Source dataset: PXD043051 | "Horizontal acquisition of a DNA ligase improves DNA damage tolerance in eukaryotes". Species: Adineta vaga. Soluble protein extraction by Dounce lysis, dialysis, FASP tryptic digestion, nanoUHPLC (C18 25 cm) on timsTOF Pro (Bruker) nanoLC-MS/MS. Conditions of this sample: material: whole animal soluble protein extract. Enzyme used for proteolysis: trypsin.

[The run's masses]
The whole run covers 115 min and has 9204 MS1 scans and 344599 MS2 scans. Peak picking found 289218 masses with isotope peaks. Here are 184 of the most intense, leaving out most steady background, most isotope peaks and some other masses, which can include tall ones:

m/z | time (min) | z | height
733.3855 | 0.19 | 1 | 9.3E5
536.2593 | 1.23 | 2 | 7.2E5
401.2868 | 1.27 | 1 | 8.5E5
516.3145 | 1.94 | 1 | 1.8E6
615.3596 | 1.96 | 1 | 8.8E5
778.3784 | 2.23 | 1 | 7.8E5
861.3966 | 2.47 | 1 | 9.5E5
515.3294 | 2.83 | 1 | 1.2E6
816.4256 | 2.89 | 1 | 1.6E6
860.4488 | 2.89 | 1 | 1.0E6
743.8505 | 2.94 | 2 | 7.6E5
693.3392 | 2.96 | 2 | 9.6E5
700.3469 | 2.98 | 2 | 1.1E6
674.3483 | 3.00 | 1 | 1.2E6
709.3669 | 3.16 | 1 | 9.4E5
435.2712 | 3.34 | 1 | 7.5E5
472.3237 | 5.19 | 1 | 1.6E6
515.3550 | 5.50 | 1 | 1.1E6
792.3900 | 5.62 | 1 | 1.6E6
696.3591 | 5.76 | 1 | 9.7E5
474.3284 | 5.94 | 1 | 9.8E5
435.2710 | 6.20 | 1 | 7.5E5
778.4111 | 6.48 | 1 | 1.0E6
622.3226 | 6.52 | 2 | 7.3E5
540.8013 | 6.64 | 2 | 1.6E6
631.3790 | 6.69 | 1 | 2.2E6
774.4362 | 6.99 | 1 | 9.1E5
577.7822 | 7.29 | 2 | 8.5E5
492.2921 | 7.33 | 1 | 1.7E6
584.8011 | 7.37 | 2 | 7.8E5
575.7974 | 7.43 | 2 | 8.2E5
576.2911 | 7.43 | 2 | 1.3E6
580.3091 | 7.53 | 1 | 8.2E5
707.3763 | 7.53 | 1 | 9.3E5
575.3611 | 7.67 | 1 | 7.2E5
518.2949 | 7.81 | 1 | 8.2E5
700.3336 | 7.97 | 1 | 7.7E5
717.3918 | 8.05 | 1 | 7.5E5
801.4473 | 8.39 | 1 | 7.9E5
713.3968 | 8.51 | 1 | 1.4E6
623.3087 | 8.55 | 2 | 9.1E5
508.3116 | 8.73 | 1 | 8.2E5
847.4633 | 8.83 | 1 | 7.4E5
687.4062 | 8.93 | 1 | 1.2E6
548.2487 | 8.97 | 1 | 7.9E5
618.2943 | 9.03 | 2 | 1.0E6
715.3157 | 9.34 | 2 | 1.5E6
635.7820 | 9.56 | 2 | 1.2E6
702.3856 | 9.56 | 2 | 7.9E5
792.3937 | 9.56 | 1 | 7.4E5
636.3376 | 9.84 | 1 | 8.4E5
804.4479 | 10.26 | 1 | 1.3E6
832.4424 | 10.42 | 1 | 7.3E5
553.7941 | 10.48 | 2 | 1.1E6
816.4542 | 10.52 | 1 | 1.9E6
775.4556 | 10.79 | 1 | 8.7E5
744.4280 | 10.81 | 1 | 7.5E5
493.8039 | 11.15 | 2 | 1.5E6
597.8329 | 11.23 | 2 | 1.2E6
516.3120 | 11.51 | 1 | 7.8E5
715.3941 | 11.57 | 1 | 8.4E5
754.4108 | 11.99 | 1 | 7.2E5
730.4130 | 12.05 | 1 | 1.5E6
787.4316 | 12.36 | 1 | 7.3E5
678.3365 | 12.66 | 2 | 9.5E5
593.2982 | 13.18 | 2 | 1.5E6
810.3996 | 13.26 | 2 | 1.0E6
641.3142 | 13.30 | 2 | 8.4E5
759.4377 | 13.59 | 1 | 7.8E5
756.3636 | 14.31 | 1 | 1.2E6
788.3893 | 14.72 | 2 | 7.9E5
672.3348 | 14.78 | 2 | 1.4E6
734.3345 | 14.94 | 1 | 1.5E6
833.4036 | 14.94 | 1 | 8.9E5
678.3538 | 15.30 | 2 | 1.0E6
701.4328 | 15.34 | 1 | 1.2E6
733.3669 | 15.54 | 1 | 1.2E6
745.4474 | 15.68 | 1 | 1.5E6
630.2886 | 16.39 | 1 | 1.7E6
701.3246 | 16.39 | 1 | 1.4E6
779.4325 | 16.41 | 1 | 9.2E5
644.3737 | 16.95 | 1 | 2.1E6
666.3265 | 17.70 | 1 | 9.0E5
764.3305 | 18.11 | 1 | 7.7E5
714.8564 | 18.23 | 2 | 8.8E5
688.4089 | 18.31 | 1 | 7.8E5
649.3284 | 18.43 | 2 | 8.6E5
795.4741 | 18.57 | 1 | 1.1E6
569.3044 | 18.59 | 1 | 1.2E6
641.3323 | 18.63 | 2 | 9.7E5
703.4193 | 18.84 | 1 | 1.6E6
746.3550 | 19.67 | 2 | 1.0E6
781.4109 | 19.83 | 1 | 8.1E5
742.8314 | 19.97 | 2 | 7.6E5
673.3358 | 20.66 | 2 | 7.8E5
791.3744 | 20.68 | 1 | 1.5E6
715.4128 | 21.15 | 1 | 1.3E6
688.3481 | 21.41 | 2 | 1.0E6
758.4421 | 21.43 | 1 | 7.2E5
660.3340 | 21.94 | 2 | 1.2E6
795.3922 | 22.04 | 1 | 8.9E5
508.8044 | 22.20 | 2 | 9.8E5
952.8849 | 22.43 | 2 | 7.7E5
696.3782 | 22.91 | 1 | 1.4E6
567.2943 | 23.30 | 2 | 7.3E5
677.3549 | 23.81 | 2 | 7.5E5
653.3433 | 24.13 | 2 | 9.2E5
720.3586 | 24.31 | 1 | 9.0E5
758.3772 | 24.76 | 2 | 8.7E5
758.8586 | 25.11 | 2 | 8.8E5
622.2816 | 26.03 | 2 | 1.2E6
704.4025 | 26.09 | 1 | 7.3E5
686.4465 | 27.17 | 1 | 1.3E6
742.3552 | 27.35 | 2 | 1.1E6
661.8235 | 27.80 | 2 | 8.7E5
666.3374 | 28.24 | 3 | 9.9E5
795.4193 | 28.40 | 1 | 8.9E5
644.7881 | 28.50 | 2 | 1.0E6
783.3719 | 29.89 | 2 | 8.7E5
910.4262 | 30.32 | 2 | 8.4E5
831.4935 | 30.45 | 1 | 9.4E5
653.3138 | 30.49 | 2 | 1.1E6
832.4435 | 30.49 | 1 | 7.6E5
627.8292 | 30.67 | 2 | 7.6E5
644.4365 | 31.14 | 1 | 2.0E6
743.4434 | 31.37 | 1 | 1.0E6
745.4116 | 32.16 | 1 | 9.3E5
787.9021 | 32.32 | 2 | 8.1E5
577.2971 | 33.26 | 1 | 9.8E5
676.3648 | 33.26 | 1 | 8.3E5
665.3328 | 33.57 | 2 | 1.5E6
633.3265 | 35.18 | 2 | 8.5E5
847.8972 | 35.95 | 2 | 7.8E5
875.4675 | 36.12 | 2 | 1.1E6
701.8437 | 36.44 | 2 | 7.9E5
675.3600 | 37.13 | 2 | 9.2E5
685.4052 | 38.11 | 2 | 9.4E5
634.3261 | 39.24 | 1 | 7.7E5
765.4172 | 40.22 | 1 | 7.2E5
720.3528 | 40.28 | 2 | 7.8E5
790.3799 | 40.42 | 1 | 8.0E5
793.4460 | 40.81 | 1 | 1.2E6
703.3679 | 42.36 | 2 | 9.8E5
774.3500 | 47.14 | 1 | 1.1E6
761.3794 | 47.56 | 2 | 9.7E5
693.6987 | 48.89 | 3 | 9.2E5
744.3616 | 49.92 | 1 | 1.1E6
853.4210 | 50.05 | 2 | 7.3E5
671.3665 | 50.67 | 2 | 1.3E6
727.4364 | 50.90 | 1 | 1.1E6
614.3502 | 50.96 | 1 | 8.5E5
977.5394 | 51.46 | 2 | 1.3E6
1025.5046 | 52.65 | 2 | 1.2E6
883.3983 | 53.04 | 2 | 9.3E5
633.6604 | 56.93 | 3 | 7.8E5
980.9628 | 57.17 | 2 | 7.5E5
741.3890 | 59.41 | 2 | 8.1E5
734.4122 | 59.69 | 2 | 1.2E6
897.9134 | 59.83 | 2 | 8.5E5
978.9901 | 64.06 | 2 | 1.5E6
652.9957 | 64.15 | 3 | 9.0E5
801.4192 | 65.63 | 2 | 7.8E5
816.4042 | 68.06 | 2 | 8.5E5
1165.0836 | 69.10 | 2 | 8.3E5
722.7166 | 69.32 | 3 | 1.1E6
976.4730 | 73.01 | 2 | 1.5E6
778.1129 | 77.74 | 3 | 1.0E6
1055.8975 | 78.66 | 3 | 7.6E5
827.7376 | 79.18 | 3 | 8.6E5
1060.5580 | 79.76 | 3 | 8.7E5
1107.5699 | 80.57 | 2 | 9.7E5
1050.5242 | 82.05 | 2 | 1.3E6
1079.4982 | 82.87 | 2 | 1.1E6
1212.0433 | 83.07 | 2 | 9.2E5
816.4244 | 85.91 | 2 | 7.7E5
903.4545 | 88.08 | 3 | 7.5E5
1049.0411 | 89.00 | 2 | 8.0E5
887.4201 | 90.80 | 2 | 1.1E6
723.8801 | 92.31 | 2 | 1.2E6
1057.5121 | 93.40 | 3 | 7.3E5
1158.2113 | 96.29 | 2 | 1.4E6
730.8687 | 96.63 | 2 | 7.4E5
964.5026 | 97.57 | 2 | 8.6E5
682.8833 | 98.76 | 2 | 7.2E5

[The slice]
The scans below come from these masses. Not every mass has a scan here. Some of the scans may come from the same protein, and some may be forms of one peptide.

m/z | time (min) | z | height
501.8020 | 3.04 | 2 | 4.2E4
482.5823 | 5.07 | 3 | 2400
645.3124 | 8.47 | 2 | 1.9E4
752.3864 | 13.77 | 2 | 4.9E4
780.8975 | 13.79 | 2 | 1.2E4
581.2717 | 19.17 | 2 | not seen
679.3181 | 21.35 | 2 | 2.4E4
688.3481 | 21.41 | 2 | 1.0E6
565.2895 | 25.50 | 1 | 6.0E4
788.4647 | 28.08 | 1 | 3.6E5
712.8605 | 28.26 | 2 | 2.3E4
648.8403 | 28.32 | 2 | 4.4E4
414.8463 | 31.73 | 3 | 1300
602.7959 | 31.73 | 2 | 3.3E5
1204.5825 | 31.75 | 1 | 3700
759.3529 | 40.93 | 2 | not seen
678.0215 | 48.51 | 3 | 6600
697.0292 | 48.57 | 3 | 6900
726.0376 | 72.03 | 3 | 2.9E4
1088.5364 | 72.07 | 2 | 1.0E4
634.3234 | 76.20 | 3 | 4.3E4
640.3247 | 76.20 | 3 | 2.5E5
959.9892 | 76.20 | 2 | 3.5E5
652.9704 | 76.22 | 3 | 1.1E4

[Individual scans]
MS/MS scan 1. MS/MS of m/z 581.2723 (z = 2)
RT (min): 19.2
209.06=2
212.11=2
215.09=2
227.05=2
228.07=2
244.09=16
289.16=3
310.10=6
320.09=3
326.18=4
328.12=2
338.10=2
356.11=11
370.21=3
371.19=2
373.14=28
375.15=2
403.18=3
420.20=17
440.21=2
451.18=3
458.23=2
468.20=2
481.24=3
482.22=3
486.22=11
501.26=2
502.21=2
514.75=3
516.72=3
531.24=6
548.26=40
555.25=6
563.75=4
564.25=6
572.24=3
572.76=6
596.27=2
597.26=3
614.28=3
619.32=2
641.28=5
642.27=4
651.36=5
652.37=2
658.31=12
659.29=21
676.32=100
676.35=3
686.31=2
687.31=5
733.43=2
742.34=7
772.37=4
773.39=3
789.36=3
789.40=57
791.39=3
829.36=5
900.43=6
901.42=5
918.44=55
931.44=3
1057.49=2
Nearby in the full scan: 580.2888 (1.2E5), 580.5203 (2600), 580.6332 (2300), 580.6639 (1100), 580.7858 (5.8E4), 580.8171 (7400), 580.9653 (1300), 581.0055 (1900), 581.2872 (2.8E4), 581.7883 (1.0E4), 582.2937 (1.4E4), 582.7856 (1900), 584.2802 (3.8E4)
Peak identities:
244.09  b2
289.16  y3
356.11  b3-NH3
370.21  internal-IQQ
371.19  internal-QEI
373.14  b3
403.18  y4-NH3
420.20  y4
458.23  a4
486.22  b4
514.75  y9-H2O^2
531.24  y5-NH3
548.26  y5
572.76  precursor-NH3^2
596.27  b5-H2O
614.28  b5
659.29  y6-NH3
676.32  y6
742.34  b6
772.37  y7-NH3
789.40  y7
900.43  y8-H2O
901.42  y8-NH3
918.44  y8
Proposed peptide: DQEIQQMGGR
Chance of being right: 99%
Lower-ranked matches: n/a
Source protein: Myosin heavy chain (EDS130_LOCUS17796, A0A814KYG7, Adineta ricciae)

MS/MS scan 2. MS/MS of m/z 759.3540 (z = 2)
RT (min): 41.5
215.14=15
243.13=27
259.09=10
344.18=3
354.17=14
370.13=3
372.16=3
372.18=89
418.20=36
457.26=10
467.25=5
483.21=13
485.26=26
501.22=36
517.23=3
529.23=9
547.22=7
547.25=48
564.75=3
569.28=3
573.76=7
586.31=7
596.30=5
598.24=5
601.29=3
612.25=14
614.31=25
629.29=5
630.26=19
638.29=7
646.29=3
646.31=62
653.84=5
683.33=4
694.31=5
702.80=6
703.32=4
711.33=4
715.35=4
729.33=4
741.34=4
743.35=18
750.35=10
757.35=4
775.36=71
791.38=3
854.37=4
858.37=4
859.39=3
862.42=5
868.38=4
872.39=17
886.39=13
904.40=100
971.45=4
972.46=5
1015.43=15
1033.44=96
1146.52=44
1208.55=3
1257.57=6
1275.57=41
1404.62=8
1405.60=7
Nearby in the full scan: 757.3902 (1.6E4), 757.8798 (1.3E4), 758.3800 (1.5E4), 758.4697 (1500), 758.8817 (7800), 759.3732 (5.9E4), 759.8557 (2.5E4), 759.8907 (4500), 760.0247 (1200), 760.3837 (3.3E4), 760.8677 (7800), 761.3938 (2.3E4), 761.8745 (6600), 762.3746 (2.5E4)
Peak identities:
215.14  a2
243.13  b2
259.09  internal-EE
344.18  a3
354.17  b3-H2O
372.18  b3
418.20  y3
457.26  a4
467.25  b4-H2O
485.26  b4
501.22  internal-EELE
517.23  y8^2
547.25  y4
573.76  y9^2
586.31  a5
596.30  b5-H2O
614.31  b5
629.29  y5-NH3
638.29  y10^2
646.31  y5
702.80  y11^2
715.35  a6
743.35  b6
750.35  precursor-H2O^2
757.35  y6-H2O
775.36  y6
854.37  b7-H2O
872.39  b7
886.39  y7-H2O
904.40  y7
971.45  b8
972.46  b8 isotope
1015.43  y8-H2O
1033.44  y8
1146.52  y9
1257.57  y10-H2O
1275.57  y10
1404.62  y11
Proposed peptide: IEELEEEVENER
Chance of being right: 99%
Lower-ranked matches: n/a
Source protein: Myosin heavy chain (EDS130_LOCUS17796, A0A814KYG7, Adineta ricciae) (or a close relative)

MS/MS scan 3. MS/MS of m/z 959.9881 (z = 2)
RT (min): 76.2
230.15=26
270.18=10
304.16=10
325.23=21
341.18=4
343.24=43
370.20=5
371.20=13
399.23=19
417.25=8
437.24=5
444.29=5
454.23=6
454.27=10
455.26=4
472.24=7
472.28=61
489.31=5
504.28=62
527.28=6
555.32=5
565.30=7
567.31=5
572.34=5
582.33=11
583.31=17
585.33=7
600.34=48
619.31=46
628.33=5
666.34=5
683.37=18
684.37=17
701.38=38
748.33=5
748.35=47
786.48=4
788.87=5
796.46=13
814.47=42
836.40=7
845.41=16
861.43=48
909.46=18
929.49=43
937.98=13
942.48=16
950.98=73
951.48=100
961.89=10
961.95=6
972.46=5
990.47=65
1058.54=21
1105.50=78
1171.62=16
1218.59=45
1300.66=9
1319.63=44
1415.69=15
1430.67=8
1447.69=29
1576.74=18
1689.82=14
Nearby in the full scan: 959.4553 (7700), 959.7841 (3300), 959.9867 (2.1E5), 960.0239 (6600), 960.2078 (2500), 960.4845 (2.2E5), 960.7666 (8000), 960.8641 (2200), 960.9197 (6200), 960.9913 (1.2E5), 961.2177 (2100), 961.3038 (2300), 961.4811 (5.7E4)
Peak identities:
230.15  b2
304.16  y2
325.23  b3-H2O
343.24  b3
417.25  y3
454.27  b4-H2O
472.24  internal-LEQT
472.28  b4
504.28  y4
572.34  a5
582.33  b5-H2O
583.31  b5-NH3
600.34  b5
619.31  y5
683.37  b6-H2O
701.38  b6
748.35  y6
788.87  y13^2
796.46  b7-H2O
814.47  b7
836.40  y14-H2O^2
845.41  y14^2
861.43  y7
909.46  y15^2
929.49  b8
950.98  precursor-H2O^2
951.48  precursor-NH3^2
972.46  y8-H2O
990.47  y8
1058.54  b9
1105.50  y9
1171.62  b10
1218.59  y10
1300.66  b11
1319.63  y11
1415.69  b12
1430.67  y12-NH3
1447.69  y12
1576.74  y13
1689.82  y14
Proposed peptide: TKLEQTLDELEDSLER
Chance of being right: 99%
Lower-ranked matches: n/a
Source protein: Myosin heavy chain (EDS130_LOCUS17796, A0A814KYG7, Adineta ricciae)

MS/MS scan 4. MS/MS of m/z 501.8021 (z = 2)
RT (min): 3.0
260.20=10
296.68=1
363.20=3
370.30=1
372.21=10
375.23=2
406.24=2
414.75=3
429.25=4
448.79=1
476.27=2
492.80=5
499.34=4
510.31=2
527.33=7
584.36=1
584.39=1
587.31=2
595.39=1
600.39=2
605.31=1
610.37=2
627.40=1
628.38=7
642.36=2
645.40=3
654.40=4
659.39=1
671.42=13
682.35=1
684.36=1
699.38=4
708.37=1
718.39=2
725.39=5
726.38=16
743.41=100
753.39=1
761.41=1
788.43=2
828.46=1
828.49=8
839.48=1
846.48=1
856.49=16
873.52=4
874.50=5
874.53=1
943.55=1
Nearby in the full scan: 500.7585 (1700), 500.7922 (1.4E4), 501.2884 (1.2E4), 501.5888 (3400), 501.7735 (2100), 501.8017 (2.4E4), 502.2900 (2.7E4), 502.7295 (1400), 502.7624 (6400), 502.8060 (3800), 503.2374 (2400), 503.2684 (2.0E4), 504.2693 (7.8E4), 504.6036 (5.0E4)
Peak identities:
260.20  y2
363.20  b6-H2O^2
370.30  a3
372.21  b6^2
375.23  y3
414.75  y7-H2O^2
476.27  y4
492.80  precursor-H2O^2
499.34  a4
510.31  b4-NH3
527.33  b4
587.31  y5-H2O
600.39  a5
605.31  y5
610.37  b5-H2O
628.38  b5
718.39  y6
725.39  b6-H2O
726.38  b6-NH3
743.41  b6
828.49  y7-H2O
839.48  b7-NH3
846.48  y7
856.49  b7
Proposed peptide: RKLETDLK
Chance of being right: 50%
Lower-ranked matches: RKIETDLK (prob. 50%)
These differ only by I and L, which have the same mass.
Source protein: Myosin heavy chain (EDS130_LOCUS17796, A0A814KYG7, Adineta ricciae)

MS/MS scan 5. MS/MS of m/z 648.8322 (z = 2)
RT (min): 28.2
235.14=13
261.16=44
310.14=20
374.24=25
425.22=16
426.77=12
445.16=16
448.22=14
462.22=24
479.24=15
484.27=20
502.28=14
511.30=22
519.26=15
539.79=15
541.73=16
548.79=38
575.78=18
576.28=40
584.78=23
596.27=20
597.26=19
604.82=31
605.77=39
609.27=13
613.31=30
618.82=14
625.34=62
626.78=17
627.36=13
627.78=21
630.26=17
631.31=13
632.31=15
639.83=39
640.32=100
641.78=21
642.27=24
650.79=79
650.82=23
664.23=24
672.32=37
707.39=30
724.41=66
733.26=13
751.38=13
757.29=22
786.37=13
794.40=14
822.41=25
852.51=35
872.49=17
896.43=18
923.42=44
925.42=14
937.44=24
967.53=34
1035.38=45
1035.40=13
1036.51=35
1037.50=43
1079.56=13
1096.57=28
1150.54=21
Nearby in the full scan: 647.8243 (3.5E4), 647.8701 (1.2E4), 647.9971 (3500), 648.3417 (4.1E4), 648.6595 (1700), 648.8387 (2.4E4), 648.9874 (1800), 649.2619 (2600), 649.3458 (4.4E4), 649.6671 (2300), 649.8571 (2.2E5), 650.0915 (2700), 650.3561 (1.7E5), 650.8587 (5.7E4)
Peak identities:
261.16  y2
374.24  y3
445.16  b4
462.22  b8^2
484.27  y8^2
511.30  y4
539.79  y9-H2O^2
548.79  y9^2
575.78  b10^2
613.31  y10^2
625.34  y5
639.83  precursor-H2O^2
640.32  precursor-NH3^2
672.32  b6
707.39  y6-NH3
724.41  y6
786.37  b7
852.51  y7
923.42  b8
967.53  y8
1036.51  b9
1079.56  y9-NH3
1096.57  y9
1150.54  b10
Proposed peptide: AEEDKVNHINK
Chance of being right: 50%
Lower-ranked matches: AEEDKVNHLNK (prob. 50%)
These differ only by I and L, which have the same mass.
Source protein: Myosin heavy chain (EDS130_LOCUS17796, A0A814KYG7, Adineta ricciae)

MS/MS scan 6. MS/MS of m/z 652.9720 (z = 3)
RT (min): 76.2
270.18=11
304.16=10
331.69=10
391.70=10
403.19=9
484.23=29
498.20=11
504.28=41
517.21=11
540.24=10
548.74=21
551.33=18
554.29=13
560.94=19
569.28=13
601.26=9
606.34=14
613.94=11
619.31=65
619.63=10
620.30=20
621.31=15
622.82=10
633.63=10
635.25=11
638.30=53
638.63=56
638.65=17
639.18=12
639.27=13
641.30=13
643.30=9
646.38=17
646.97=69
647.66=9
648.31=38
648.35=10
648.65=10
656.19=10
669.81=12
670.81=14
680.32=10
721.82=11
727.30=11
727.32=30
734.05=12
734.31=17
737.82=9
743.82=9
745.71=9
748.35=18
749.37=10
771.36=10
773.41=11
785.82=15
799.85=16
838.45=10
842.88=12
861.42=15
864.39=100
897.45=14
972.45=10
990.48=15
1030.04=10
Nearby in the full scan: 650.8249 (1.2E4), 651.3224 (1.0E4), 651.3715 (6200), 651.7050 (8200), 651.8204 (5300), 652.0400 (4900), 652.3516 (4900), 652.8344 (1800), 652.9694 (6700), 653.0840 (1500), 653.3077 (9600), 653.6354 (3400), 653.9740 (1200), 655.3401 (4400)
Peak identities:
304.16  y2
484.23  b8^2
504.28  y4
540.24  b9-NH3^2
548.74  b9^2
619.31  y5
646.97  precursor-H2O^3
669.81  b11^2
727.32  b12^2
734.31  y12-H2O^2
748.35  y6
861.42  y7
864.39  y14^2
972.45  y8-H2O
990.48  y8
Proposed peptide: TKLEQTLDELEDSLER with a calcium ion in place of two protons (+37.947 Da); the site is not settled
Chance of being right: 40%
Lower-ranked matches: n/a
Source protein: Myosin heavy chain (EDS130_LOCUS17796, A0A814KYG7, Adineta ricciae), if the peptide is right

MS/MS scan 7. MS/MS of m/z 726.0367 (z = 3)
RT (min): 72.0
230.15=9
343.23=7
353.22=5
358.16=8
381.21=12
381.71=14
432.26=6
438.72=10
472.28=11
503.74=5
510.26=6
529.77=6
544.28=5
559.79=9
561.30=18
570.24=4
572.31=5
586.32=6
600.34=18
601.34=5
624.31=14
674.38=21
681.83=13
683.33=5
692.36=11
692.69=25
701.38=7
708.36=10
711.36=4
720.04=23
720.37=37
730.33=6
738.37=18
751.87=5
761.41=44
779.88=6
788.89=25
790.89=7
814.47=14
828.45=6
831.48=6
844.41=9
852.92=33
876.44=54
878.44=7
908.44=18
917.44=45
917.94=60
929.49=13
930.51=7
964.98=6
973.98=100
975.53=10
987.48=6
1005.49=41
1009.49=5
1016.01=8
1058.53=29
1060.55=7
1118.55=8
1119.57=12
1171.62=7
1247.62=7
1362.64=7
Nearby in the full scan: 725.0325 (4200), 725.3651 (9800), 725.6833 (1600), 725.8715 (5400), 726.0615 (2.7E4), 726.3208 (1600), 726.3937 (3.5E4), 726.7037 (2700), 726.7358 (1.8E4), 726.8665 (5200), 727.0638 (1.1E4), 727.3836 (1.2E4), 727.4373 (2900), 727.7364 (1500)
Against scan 3, the neutral mass is about 257.13 Da heavier. Shared peaks include scan 3's b3, b4, b5, b6, b7, b8, b9 and b10. Moved by the same mass: scan 3's y2 to 561.30 (y4 here), y3 to 674.38 (y5 here), y4 to 761.41 (y6 here), y5 to 876.44 (y7 here), y6 to 1005.49 (y8 here).
Peak identities:
230.15  b2
343.23  b3
358.16  internal-LDE
381.21  y6^2
432.26  y3
438.72  y7^2
472.28  b4
529.77  b9^2
544.28  y4-NH3
559.79  y9^2
561.30  y4
586.32  b10^2
600.34  b5
624.31  y10^2
674.38  y5
681.83  y11^2
692.36  y17^3
692.69  y17^3 isotope
701.38  b6
708.36  b12^2
720.04  precursor-H2O^3
720.37  precursor-NH3^3
738.37  y12^2
751.87  b13^2
761.41  y6
779.88  y13-H2O^2
788.89  y13^2
814.47  b7
844.41  y14-NH3^2
852.92  y14^2
876.44  y7
908.44  y15-H2O^2
917.44  y15^2
917.94  y15^2 isotope
929.49  b8
964.98  y16-H2O^2
973.98  y16^2
987.48  y8-H2O
1005.49  y8
1058.53  b9
1171.62  b10
1247.62  y10
1362.64  y11
Proposed peptide: TKLEQTLDELEDSLEREK
Chance of being right: 99%
Lower-ranked matches: n/a
Source protein: Myosin heavy chain (EDS130_LOCUS17796, A0A814KYG7, Adineta ricciae)

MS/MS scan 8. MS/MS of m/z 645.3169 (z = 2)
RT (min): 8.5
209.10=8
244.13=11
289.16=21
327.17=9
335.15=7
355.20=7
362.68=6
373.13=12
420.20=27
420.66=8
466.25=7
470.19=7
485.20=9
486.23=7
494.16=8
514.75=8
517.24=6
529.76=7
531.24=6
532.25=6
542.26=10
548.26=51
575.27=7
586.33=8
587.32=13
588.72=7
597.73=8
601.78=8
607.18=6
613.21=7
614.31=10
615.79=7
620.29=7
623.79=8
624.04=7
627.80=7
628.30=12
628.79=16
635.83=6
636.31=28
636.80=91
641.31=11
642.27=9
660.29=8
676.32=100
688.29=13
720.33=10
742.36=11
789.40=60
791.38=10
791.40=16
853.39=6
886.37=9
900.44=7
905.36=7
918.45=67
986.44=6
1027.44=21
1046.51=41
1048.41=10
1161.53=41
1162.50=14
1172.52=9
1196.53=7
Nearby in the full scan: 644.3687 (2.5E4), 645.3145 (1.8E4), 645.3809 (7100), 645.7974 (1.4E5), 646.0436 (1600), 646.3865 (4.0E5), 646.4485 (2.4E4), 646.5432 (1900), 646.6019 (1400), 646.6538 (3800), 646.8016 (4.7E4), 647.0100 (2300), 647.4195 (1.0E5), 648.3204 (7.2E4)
Relative to scan 1, this peptide measures about 128.09 Da heavier. The peaks in common include scan 1's y3, y4, y5, y6, y7 and y8. Shifted by that mass: that scan's b4 to 614.31 (b5 here), b5 to 742.36 (b6 here).
Peak identities:
244.13  b2
289.16  y3
362.68  b6-H2O^2
420.20  y4
514.75  y9-H2O^2
529.76  b9^2
531.24  y5-NH3
548.26  y5
614.31  b5
636.31  precursor-H2O^2
636.80  precursor-NH3^2
676.32  y6
742.36  b6
789.40  y7
853.39  b7-NH3
900.44  y8-H2O
918.45  y8
1046.51  y9
1161.53  y10
Proposed peptide: KDQEIQQMGGR
Chance of being right: 99%
Lower-ranked matches: n/a
Source protein: Myosin heavy chain (EDS130_LOCUS17796, A0A814KYG7, Adineta ricciae)

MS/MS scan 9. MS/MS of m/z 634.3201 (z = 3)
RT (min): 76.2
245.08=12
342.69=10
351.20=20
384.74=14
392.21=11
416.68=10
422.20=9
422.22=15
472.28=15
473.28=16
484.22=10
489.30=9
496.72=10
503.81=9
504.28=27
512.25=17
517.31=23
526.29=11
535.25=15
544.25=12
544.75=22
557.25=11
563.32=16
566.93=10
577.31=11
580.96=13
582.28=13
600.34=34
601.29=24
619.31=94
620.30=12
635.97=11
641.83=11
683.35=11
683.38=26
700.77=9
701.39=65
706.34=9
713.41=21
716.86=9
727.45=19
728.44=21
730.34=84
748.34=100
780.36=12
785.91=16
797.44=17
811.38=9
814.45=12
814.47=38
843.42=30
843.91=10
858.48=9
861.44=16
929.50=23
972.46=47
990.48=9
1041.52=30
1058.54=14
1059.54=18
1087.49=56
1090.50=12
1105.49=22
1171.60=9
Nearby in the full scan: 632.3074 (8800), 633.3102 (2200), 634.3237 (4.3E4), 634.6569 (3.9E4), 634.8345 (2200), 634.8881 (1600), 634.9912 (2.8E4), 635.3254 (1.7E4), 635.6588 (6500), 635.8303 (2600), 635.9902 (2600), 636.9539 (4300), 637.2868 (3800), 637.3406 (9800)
Compared with scan 3, this peptide measures about 18.02 Da lighter. Shared peaks include that scan's b5, b6, b7, b8, b9, b10, y4 and y5. Shifted by that mass: that scan's y6 to 730.34, y7 to 843.42, y8 to 972.46, y9 to 1087.49.
Peak identities:
245.08  internal-DE
351.20  b6^2
422.22  y7^2
472.28  b4
504.28  y4
535.25  y9-H2O^2
544.25  y9^2
577.31  b10-H2O^2
600.34  b5
601.29  y5-H2O
619.31  y5
641.83  b11^2
683.38  b6-H2O
701.39  b6
706.34  y12-H2O^2
730.34  y6
797.44  b7-NH3
814.47  b7
843.42  y7
929.50  b8
972.46  y8
1041.52  b9-NH3
1058.54  b9
1087.49  y9
1171.60  b10
Proposed peptide: TKLEQTLDELE[-18.0106]DSLER
Chance of being right: 50%
Lower-ranked matches: TKLEQTLDE[-18.0106]LEDSLER (prob. 10%)
Too few site-determining ions to place the modification firmly.
Source protein: Myosin heavy chain (EDS130_LOCUS17796, A0A814KYG7, Adineta ricciae), if the peptide is right

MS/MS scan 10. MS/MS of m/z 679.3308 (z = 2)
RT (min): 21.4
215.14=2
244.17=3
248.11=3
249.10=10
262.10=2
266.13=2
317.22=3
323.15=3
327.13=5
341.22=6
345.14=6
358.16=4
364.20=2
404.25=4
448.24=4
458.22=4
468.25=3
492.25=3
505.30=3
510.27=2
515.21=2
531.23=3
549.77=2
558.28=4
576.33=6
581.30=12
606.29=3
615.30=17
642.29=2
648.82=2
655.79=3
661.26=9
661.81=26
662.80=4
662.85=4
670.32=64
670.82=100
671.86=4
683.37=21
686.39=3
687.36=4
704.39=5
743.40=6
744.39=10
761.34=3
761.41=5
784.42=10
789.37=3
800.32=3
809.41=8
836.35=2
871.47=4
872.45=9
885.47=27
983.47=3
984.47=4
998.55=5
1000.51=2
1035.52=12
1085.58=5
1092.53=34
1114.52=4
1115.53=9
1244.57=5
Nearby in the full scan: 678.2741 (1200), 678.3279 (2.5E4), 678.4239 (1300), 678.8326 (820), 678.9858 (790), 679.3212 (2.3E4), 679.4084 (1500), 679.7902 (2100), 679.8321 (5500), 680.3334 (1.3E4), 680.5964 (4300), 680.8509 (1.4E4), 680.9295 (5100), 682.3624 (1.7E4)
Peak identities:
215.14  a2
317.22  y3
358.16  b3
404.25  y4
505.30  y5
558.28  y11^2
576.33  y6
670.32  precursor-H2O^2
670.82  precursor-NH3^2
686.39  y7-H2O
687.36  y7-NH3
704.39  y7
743.40  y8-H2O
744.39  y8-NH3
761.41  y8
836.35  b8-NH3
871.47  y9-H2O
872.45  y9-NH3
983.47  y10-NH3
984.47  y10-NH3 isotope
1000.51  y10
1115.53  y11
1244.57  y12
Proposed peptide: LEDE[-18.0106]QGQATSLGK
Chance of being right: 85%
Lower-ranked matches: n/a
Source protein: Myosin heavy chain (EDS130_LOCUS17796, A0A814KYG7, Adineta ricciae)

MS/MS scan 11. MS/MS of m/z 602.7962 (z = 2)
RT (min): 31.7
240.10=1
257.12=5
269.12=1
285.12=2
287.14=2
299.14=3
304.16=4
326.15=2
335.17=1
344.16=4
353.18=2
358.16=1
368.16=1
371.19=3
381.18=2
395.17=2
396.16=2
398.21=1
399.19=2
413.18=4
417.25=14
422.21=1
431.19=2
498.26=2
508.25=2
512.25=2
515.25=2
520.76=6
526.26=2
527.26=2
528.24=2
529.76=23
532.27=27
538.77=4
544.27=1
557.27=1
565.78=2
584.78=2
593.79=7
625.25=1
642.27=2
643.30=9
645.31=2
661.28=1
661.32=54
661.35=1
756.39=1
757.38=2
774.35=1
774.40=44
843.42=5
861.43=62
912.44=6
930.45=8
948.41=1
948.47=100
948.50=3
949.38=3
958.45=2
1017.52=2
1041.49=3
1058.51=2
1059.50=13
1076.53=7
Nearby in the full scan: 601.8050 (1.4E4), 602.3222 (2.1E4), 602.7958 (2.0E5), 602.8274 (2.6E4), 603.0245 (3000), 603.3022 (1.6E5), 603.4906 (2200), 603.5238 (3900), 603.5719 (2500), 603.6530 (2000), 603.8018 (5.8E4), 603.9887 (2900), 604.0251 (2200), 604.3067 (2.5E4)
Peak identities:
240.10  b3-NH3
257.12  b3
287.14  y2-NH3
304.16  y2
326.15  b4-H2O
344.16  b4
358.16  internal-LED
413.18  b5-H2O
417.25  y3
422.21  y7-H2O^2
431.19  b5
515.25  y4-NH3
526.26  b6-H2O
529.76  y9-H2O^2
532.27  y4
538.77  y9^2
544.27  b6
593.79  precursor-H2O^2
661.32  y5
756.39  y6-H2O
757.38  y6-NH3
774.40  y6
843.42  y7-H2O
861.43  y7
930.45  y8-H2O
948.47  y8
1058.51  y9-H2O
1059.50  y9-NH3
1076.53  y9
Proposed peptide: GAQSSLEDLER
Chance of being right: 99%
Lower-ranked matches: n/a
Source protein: Myosin heavy chain (EDS130_LOCUS17796, A0A814KYG7, Adineta ricciae)

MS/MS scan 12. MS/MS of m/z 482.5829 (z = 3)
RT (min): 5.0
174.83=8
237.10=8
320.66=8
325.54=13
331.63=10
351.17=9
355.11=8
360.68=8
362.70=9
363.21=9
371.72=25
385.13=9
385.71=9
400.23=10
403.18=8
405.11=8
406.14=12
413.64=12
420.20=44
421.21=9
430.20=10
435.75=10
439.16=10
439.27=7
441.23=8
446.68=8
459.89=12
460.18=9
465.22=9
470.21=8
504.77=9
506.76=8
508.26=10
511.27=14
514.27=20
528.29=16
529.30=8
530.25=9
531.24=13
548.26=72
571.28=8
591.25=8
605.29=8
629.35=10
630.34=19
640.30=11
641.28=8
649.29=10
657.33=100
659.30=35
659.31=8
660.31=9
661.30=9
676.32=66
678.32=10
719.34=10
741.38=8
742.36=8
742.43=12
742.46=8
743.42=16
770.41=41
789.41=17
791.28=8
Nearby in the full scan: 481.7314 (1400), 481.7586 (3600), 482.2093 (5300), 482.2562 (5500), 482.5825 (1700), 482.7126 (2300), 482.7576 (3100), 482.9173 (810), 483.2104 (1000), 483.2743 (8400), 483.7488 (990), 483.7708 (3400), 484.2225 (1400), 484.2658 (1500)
Relative to scan 8, the neutral mass is about 156.11 Da heavier. Shared peaks include scan 8's y4, y5, y6 and y7. Shifted by that mass: that scan's b2 to 400.23 (b3 here), b5 to 770.41 (b6 here).
Peak identities:
320.66  b5-NH3^2
385.71  b6^2
400.23  b3
403.18  y4-NH3
420.20  y4
441.23  b7-NH3^2
504.77  b8-H2O^2
511.27  b4-NH3
528.29  b4
531.24  y5-NH3
548.26  y5
640.30  b5-NH3
657.33  b5
659.30  y6-NH3
676.32  y6
770.41  b6
789.41  y7
Proposed peptide: RKDQEIQQMGGR
Chance of being right: 99%
Lower-ranked matches: n/a
Source protein: Myosin heavy chain (EDS130_LOCUS17796, A0A814KYG7, Adineta ricciae)

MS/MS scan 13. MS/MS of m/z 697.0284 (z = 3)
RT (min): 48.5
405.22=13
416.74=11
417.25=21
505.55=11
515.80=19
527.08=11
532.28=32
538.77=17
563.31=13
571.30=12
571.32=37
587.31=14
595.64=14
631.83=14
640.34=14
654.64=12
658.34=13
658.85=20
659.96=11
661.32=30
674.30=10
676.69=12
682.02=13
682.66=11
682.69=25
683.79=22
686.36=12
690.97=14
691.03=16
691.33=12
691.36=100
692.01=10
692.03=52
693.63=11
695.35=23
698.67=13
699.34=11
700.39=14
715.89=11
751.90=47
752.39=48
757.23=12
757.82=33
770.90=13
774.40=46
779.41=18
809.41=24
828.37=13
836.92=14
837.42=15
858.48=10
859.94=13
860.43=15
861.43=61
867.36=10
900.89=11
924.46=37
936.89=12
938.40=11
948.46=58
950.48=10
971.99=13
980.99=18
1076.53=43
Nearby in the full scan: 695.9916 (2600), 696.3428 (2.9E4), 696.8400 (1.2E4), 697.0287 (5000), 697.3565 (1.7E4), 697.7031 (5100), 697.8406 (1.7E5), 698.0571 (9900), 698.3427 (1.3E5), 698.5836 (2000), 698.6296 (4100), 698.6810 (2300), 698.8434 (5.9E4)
Against scan 11, this peptide measures about 884.49 Da heavier. Shared peaks include that scan's y3, y4, y5, y6, y7, y8, y9 and y9^2.
Peak identities:
417.25  y3
532.28  y4
538.77  y9^2
571.32  b10^2
587.31  b5
658.34  b12^2
658.85  b12^2 isotope
661.32  y5
686.36  y12-H2O^2
691.03  precursor-H2O^3
691.36  precursor-NH3^3
695.35  y12^2
700.39  b6
751.90  y13^2
752.39  y13^2 isotope
770.90  b14-NH3^2
774.40  y6
779.41  b14^2
809.41  y14^2
836.92  b15^2
837.42  b15^2 isotope
859.94  y15^2
860.43  y15^2 isotope
861.43  y7
924.46  y16^2
948.46  y8
971.99  y17-H2O^2
980.99  y17^2
1076.53  y9
Proposed peptide: KLETDLK[+57.0215]GAQSSLEDLER
Chance of being right: 70%
Lower-ranked matches: n/a
Source protein: Myosin heavy chain (EDS130_LOCUS17796, A0A814KYG7, Adineta ricciae), if the peptide is right

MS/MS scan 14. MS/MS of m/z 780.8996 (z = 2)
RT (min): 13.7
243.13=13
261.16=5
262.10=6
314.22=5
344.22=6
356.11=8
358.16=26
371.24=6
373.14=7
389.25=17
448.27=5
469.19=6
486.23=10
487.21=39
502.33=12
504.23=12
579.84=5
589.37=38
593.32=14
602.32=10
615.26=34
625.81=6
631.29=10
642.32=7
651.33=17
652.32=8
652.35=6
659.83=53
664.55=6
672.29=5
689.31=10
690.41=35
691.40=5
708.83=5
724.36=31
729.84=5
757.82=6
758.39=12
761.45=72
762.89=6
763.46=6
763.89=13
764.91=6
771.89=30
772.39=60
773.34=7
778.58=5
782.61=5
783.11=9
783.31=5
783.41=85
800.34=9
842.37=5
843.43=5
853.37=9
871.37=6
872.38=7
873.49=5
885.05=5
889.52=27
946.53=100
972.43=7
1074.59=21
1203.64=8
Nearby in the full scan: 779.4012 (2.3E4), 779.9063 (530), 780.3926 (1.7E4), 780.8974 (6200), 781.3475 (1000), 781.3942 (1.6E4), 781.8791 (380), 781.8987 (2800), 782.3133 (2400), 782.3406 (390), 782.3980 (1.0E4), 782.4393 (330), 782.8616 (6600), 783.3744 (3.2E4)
Against scan 10, the neutral mass is about 203.14 Da heavier. The peaks in common include scan 10's b3. Moved by the same mass, divided by the ion's charge: that scan's y10 to 1203.64 (y11 here), y11^2 to 659.83 (y12^2 here).
Peak identities:
243.13  b2
314.22  y2-H2O
358.16  b3
371.24  y3-H2O
373.14  internal-DEQ
389.25  y3
469.19  b4-H2O
487.21  b4
502.33  y4
589.37  y5
593.32  y11-H2O^2
602.32  y11^2
615.26  b5
651.33  y12-NH3^2
659.83  y12^2
672.29  b6
690.41  y6
724.36  y13^2
761.45  y7
771.89  precursor-H2O^2
772.39  precursor-NH3^2
783.31  b7-NH3
800.34  b7
853.37  b8-H2O
871.37  b8
889.52  y8
946.53  y9
972.43  b9
1074.59  y10
1203.64  y11
Proposed peptide: LEDEQGQATSLGK[+57.0215]K
Chance of being right: 70%
Lower-ranked matches: LEDEQGQATSLGKK[+57.0215] (prob. 5%)
Too few site-determining ions to place the modification firmly.
Source protein: Myosin heavy chain (EDS130_LOCUS17796, A0A814KYG7, Adineta ricciae), if the peptide is right

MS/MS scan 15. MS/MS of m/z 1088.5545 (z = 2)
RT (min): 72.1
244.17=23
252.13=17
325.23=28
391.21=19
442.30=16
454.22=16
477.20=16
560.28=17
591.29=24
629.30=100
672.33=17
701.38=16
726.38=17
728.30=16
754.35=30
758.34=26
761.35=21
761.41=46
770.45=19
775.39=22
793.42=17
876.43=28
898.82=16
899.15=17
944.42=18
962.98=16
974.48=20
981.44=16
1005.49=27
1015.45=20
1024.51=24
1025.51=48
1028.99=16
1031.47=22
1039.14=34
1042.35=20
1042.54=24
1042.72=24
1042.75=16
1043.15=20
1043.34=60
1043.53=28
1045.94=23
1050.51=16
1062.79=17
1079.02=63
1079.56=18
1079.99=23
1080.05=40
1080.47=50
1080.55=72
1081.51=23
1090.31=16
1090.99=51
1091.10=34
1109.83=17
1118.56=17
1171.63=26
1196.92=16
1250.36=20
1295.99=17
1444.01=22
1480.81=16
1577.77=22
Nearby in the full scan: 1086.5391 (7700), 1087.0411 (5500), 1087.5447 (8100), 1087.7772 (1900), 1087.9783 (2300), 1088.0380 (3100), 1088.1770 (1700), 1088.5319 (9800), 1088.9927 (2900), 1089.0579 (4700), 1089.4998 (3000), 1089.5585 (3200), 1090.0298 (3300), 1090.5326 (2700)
Same neutral mass as scan 7, in a different charge state and at about the same time. Recurring here: scan 7's b6, b10, y6, y7 and y8.
Peak identities:
325.23  b3-H2O
701.38  b6
761.41  y6
876.43  y7
1005.49  y8
1079.56  precursor-H2O^2
1080.05  precursor-NH3^2
1080.55  precursor-NH3^2 isotope
1118.56  y9
1171.63  b10
Proposed peptide: TKLEQTLDELEDSLEREK
Chance of being right: 90%
Lower-ranked matches: n/a
Source protein: Myosin heavy chain (EDS130_LOCUS17796, A0A814KYG7, Adineta ricciae)

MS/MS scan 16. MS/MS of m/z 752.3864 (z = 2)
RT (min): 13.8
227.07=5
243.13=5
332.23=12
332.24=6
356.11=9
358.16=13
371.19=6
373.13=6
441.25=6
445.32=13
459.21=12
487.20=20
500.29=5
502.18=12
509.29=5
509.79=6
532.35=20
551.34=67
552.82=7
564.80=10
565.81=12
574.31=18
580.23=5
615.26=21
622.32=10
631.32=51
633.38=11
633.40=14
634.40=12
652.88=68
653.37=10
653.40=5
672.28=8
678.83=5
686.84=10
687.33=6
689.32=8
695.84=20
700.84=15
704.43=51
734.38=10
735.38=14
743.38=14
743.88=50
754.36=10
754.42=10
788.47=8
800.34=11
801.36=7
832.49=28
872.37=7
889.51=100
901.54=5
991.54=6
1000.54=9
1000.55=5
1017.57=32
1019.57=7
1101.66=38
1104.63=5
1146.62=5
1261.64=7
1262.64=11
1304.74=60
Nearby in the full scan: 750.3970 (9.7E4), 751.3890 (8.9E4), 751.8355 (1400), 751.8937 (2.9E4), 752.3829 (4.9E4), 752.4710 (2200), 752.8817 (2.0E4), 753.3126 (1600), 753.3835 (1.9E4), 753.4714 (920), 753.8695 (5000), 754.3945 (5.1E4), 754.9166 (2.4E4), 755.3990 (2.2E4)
Relative to scan 10, the neutral mass is about 146.11 Da heavier. Shared peaks include scan 10's b3. Moved by the same mass, divided by the ion's charge: that scan's y10 to 1146.62 (y11 here), y11 to 1261.64 (y12 here), y11^2 to 631.32 (y12^2 here).
Peak identities:
243.13  b2
332.23  y3
358.16  b3
373.13  internal-DEQ
445.32  y4
459.21  a4
487.20  b4
500.29  y10-H2O^2
502.18  internal-EDEQ
509.29  y10^2
509.79  y10^2 isotope
532.35  y5
564.80  y11-H2O^2
615.26  b5
622.32  y12-H2O^2
631.32  y12^2
672.28  b6
686.84  y13-H2O^2
687.33  y13-NH3^2
695.84  y13^2
704.43  y7
743.38  precursor-H2O^2
743.88  precursor-NH3^2
800.34  b7
832.49  y8
889.51  y9
1000.54  y10-NH3
1017.57  y10
1146.62  y11
1261.64  y12
Proposed peptide: LEDEQGQATSLGKK
Chance of being right: 99%
Lower-ranked matches: n/a
Source protein: Myosin heavy chain (EDS130_LOCUS17796, A0A814KYG7, Adineta ricciae)

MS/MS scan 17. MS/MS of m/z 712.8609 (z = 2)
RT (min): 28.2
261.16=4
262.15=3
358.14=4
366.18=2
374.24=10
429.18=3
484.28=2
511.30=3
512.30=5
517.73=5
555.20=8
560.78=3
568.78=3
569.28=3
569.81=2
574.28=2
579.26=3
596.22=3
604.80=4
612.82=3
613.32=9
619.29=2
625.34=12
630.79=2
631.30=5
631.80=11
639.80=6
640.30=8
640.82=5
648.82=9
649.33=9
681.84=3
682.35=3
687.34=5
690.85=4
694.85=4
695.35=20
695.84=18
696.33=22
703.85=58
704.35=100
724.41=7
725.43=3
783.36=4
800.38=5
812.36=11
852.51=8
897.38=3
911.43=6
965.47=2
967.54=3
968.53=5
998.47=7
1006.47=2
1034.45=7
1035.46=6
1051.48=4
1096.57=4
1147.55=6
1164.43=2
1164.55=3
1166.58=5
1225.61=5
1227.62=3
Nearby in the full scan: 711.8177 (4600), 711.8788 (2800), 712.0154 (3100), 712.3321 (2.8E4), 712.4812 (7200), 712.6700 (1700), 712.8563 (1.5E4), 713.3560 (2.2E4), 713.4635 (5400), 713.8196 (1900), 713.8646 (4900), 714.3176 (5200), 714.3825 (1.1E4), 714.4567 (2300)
Peak identities:
261.16  y2
374.24  y3
484.28  y8^2
511.30  y4
517.73  b9-NH3^2
555.20  b5-H2O
574.28  b10-NH3^2
604.80  y10-NH3^2
613.32  y10^2
625.34  y5
631.30  b11-NH3^2
639.80  b11^2
640.30  b11^2 isotope
648.82  y11^2
649.33  y11^2 isotope
703.85  precursor-H2O^2
704.35  precursor-NH3^2
724.41  y6
783.36  b7-NH3
800.38  b7
852.51  y7
897.38  b8-NH3
967.54  y8
1034.45  b9-NH3
1051.48  b9
1096.57  y9
1147.55  b10-NH3
1164.55  b10
1225.61  y10
Proposed peptide: QAEEDKVNHINK
Chance of being right: 50%
Lower-ranked matches: QAEEDKVNHLNK (prob. 50%)
These differ only by I and L, which have the same mass.
Source protein: Myosin heavy chain (EDS130_LOCUS17796, A0A814KYG7, Adineta ricciae)

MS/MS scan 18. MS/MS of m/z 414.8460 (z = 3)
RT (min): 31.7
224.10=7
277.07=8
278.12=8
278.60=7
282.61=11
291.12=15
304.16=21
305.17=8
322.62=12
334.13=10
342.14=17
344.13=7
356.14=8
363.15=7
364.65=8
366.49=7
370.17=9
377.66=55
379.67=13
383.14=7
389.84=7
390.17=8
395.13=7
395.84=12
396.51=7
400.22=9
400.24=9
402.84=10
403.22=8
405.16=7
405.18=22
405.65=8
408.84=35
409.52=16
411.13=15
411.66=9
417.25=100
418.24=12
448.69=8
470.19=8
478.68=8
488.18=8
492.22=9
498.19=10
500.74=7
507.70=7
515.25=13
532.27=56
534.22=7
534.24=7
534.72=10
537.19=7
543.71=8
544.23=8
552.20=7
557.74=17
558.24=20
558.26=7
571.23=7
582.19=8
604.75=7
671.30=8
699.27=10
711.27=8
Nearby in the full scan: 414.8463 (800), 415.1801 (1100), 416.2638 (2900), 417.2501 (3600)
Relative to scan 11, this peptide measures about 37.94 Da heavier. Recurring here: that scan's y2, y3 and y4. Shifted by that mass, divided by the ion's charge: scan 11's y5 to 699.27, y9^2 to 557.74.
Peak identities:
304.16  y2
395.84  y10^3
400.22  y3-NH3
408.84  precursor-H2O^3
417.25  y3
515.25  y4-NH3
532.27  y4
557.74  y9^2
558.24  y9^2 isotope
699.27  y5
711.27  b7
Proposed peptide: GAQSSLEDLER with a calcium ion in place of two protons (+37.947 Da); the site is not settled
Chance of being right: 90%
Lower-ranked matches: n/a
Source protein: Myosin heavy chain (EDS130_LOCUS17796, A0A814KYG7, Adineta ricciae)

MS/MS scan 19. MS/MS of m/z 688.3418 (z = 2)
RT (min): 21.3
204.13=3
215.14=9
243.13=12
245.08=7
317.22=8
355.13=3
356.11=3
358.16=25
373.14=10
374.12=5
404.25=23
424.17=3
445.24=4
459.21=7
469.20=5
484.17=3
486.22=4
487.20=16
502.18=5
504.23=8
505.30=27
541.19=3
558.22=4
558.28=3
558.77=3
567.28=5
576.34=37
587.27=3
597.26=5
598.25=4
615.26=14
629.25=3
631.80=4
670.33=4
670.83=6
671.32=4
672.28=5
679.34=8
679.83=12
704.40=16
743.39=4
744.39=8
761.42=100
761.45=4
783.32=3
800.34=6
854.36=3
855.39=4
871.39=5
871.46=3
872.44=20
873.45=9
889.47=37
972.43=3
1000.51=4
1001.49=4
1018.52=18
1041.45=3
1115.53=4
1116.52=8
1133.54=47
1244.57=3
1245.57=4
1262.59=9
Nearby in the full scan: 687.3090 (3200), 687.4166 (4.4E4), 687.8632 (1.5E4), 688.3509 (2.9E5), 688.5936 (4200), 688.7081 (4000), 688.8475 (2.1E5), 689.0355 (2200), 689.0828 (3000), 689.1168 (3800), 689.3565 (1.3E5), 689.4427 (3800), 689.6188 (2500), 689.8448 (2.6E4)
Against scan 10, this peptide measures about 18.02 Da heavier. Recurring here: scan 10's b3, y3, y4, y5, y6, y7 and y8. Shifted by that mass, divided by the ion's charge: scan 10's y10 to 1018.52, y11 to 1133.54, y11^2 to 567.28, y12 to 1262.59.
Peak identities:
204.13  y2
215.14  a2
243.13  b2
245.08  internal-ED
317.22  y3
355.13  internal-DEQ-H2O
356.11  internal-EDE-H2O
358.16  b3
373.14  internal-DEQ
374.12  internal-EDE
404.25  y4
445.24  y9^2
459.21  a4
469.20  b4-H2O
487.20  b4
502.18  internal-EDEQ
505.30  y5
558.77  y11-NH3^2
567.28  y11^2
576.34  y6
587.27  a5
615.26  b5
631.80  y12^2
672.28  b6
679.34  precursor-H2O^2
679.83  precursor-NH3^2
704.40  y7
744.39  y8-NH3
761.42  y8
783.32  b7-NH3
800.34  b7
854.36  b8-NH3
871.39  b8
871.46  y9-H2O
889.47  y9
972.43  b9
1000.51  y10-H2O
1001.49  y10-NH3
1018.52  y10
1041.45  b10-H2O
1115.53  y11-H2O
1116.52  y11-NH3
1133.54  y11
1244.57  y12-H2O
1245.57  y12-NH3
1262.59  y12
Proposed peptide: LEDEQGQATSLGK
Chance of being right: 99%
Lower-ranked matches: n/a
Source protein: Myosin heavy chain (EDS130_LOCUS17796, A0A814KYG7, Adineta ricciae)

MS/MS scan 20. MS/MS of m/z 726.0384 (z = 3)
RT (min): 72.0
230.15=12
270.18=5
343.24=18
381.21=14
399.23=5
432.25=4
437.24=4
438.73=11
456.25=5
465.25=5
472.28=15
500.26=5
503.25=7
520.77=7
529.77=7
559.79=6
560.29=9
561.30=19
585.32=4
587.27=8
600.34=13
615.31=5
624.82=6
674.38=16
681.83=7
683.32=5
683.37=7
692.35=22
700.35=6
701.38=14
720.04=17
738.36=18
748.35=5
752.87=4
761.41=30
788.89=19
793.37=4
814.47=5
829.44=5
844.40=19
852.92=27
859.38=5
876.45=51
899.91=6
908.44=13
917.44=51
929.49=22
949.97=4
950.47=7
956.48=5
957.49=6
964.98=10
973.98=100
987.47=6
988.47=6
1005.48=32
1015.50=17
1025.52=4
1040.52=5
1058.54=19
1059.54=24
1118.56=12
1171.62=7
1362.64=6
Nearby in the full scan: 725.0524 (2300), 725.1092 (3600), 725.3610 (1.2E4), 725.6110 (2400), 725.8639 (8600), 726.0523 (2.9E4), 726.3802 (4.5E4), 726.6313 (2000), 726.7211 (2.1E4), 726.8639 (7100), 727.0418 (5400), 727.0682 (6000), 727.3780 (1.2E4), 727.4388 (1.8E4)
Same neutral mass as scan 15, in a different charge state and at about the same time. The peaks in common include scan 15's b6, b10, y6, y7, y8 and y9.
Peak identities:
230.15  b2
343.24  b3
381.21  y6^2
399.23  b7-NH3^2
432.25  y3
438.73  y7^2
456.25  b8-H2O^2
465.25  b8^2
472.28  b4
503.25  y8^2
520.77  b9-H2O^2
529.77  b9^2
559.79  y9^2
561.30  y4
600.34  b5
615.31  y10-H2O^2
674.38  y5
681.83  y11^2
683.37  b6-H2O
692.35  y17^3
701.38  b6
720.04  precursor-H2O^3
738.36  y12^2
761.41  y6
788.89  y13^2
814.47  b7
844.40  y14-NH3^2
852.92  y14^2
876.45  y7
908.44  y15-H2O^2
917.44  y15^2
929.49  b8
964.98  y16-H2O^2
973.98  y16^2
987.47  y8-H2O
988.47  y8-NH3
1005.48  y8
1015.50  b17^2
1040.52  b9-H2O
1058.54  b9
1059.54  b9 isotope
1118.56  y9
1171.62  b10
1362.64  y11
Proposed peptide: TKLEQTLDELEDSLEREK
Chance of being right: 99%
Lower-ranked matches: n/a
Source protein: Myosin heavy chain (EDS130_LOCUS17796, A0A814KYG7, Adineta ricciae)

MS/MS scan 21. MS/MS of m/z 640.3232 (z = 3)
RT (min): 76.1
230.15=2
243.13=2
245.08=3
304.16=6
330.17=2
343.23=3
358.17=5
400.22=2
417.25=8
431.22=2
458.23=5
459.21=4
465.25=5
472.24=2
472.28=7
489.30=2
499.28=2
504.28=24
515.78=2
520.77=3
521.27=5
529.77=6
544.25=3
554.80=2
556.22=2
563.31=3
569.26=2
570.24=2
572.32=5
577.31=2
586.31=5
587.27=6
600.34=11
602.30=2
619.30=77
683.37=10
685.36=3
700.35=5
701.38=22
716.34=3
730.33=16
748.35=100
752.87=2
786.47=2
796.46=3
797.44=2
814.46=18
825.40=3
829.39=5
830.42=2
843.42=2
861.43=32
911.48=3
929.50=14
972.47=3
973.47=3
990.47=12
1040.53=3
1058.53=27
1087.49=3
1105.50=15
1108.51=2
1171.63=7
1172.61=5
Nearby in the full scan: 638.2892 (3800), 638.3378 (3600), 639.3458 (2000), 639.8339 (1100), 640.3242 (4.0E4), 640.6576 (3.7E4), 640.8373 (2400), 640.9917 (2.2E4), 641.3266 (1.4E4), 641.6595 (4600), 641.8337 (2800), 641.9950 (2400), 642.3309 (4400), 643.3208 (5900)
The same neutral mass as scan 3, in a different charge state and at about the same time. The peaks in common include that scan's y2, y3, y4, y5, y6, y7, y8 and y9.
Peak identities:
230.15  b2
243.13  internal-LE
245.08  internal-DE
304.16  y2
330.17  internal-TLD
343.23  b3
400.22  y3-NH3
417.25  y3
431.22  y7^2
458.23  internal-QTLD
459.21  internal-TLDE
465.25  b8^2
472.24  internal-LEQT
472.28  b4
504.28  y4
520.77  b9-H2O^2
521.27  b9-NH3^2
529.77  b9^2
544.25  y9-H2O^2
577.31  b10-H2O^2
586.31  b10^2
600.34  b5
619.30  y5
683.37  b6-H2O
701.38  b6
730.33  y6-H2O
748.35  y6
786.47  a7
796.46  b7-H2O
797.44  b7-NH3
814.46  b7
843.42  y7-H2O
861.43  y7
911.48  b8-H2O
929.50  b8
972.47  y8-H2O
973.47  y8-H2O isotope
990.47  y8
1040.53  b9-H2O
1058.53  b9
1087.49  y9-H2O
1105.50  y9
1171.63  b10
Proposed peptide: TKLEQTLDELEDSLER
Chance of being right: 99%
Lower-ranked matches: n/a
Source protein: Myosin heavy chain (EDS130_LOCUS17796, A0A814KYG7, Adineta ricciae)

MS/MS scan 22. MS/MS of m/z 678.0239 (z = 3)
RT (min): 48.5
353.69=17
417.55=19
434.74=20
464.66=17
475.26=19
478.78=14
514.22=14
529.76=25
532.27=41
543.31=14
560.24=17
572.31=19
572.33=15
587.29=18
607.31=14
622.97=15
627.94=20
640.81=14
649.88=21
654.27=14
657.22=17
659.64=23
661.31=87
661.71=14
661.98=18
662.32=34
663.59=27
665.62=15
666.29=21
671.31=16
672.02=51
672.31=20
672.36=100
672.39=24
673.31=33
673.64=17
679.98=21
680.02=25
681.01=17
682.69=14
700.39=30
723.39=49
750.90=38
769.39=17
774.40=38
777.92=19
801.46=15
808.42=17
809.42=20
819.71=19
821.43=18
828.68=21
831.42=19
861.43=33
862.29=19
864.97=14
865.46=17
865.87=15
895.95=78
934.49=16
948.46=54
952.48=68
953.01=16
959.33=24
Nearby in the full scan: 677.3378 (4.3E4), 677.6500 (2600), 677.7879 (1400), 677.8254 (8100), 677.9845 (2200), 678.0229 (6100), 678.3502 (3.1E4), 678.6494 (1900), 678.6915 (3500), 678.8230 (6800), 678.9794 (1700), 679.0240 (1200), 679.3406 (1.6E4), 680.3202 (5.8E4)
Against scan 11, this peptide measures about 827.47 Da heavier. Recurring here: scan 11's y4, y5, y6, y7 and y8. Moved by the same mass, divided by the ion's charge: scan 11's y9^2 to 952.48 (y17^2 here).
Peak identities:
434.74  b8-NH3^2
478.78  b9^2
529.76  y9-H2O^2
532.27  y4
661.31  y5
672.02  precursor-H2O^3
672.36  precursor-NH3^3
672.39  a6
700.39  b6
723.39  y13^2
750.90  b14^2
774.40  y6
808.42  b15^2
831.42  y15^2
861.43  y7
864.97  b16^2
895.95  y16^2
948.46  y8
952.48  y17^2
Proposed peptide: KLETDLKGAQSSLEDLER
Chance of being right: 99%
Lower-ranked matches: n/a
Source protein: Myosin heavy chain (EDS130_LOCUS17796, A0A814KYG7, Adineta ricciae)

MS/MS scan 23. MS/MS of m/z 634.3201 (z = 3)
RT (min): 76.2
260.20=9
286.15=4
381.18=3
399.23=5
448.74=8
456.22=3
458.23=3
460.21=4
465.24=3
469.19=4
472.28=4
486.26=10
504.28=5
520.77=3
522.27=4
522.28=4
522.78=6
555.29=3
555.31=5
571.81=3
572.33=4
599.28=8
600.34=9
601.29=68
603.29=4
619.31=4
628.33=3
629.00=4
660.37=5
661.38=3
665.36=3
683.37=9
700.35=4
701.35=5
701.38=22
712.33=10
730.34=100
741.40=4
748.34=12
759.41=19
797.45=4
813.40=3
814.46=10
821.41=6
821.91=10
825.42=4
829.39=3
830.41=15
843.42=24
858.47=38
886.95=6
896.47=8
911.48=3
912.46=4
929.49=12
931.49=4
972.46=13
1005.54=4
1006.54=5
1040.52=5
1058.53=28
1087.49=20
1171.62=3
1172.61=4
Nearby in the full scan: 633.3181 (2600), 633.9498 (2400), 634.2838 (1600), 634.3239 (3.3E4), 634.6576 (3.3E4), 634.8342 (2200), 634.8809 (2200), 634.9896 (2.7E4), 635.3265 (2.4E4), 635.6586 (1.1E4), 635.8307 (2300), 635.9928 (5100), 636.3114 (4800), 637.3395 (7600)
Peak identities: -
Proposed peptide: no peptide assigned

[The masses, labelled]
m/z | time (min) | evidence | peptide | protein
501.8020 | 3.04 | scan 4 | RKLETDLK (I or L uncertain) | Myosin heavy chain (A0A814KYG7)
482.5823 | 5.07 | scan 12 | RKDQEIQQMGGR | Myosin heavy chain (A0A814KYG7)
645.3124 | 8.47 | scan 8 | KDQEIQQMGGR | Myosin heavy chain (A0A814KYG7)
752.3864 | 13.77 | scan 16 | LEDEQGQATSLGKK | Myosin heavy chain (A0A814KYG7)
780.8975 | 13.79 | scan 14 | LEDEQGQATSLGK[+57.0215]K (uncertain) | Myosin heavy chain (A0A814KYG7), if the peptide is right
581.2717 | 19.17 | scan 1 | DQEIQQMGGR | Myosin heavy chain (A0A814KYG7)
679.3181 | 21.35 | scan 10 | LEDE[-18.0106]QGQATSLGK | Myosin heavy chain (A0A814KYG7)
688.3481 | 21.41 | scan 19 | LEDEQGQATSLGK | Myosin heavy chain (A0A814KYG7)
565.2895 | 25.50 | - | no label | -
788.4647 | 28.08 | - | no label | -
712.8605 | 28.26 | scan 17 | QAEEDKVNHINK (I or L uncertain) | Myosin heavy chain (A0A814KYG7)
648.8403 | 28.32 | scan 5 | AEEDKVNHINK (I or L uncertain) | Myosin heavy chain (A0A814KYG7)
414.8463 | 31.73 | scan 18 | GAQSSLEDLER + a calcium ion in place of two protons (+37.947 Da) (site open) | Myosin heavy chain (A0A814KYG7)
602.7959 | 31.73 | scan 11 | GAQSSLEDLER | Myosin heavy chain (A0A814KYG7)
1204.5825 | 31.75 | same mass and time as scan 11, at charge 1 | GAQSSLEDLER | Myosin heavy chain (A0A814KYG7)
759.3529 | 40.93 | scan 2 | IEELEEEVENER | Myosin heavy chain (A0A814KYG7) (or a close relative)
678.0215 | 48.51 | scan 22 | KLETDLKGAQSSLEDLER | Myosin heavy chain (A0A814KYG7)
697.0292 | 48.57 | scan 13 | KLETDLK[+57.0215]GAQSSLEDLER (uncertain) | Myosin heavy chain (A0A814KYG7), if the peptide is right
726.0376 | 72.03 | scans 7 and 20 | TKLEQTLDELEDSLEREK | Myosin heavy chain (A0A814KYG7)
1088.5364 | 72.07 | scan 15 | TKLEQTLDELEDSLEREK | Myosin heavy chain (A0A814KYG7)
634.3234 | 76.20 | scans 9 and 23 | TKLEQTLDELE[-18.0106]DSLER (uncertain) | Myosin heavy chain (A0A814KYG7), if the peptide is right
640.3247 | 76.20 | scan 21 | TKLEQTLDELEDSLER | Myosin heavy chain (A0A814KYG7)
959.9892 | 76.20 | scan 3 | TKLEQTLDELEDSLER | Myosin heavy chain (A0A814KYG7)
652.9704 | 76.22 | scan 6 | TKLEQTLDELEDSLER plus a calcium ion in place of two protons (+37.947 Da), site not determined (only a guess) | Myosin heavy chain (A0A814KYG7), if the peptide is right

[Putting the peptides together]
- Scans 1, 2, 3, 4, 5, 7, 8, 10, 11, 12, 15, 16, 17, 18, 19, 20, 21 and 22: 13 peptides of Myosin heavy chain (EDS130_LOCUS17796, A0A814KYG7, Adineta ricciae). These scans cover residues 1017-1028, 1031-1048, 1059-1077, 1088-1113 and 1121-1132 of its 2309 residues. 1 of the peptides could also come from a close relative. Scans 6, 9, 13 and 14 may belong here too.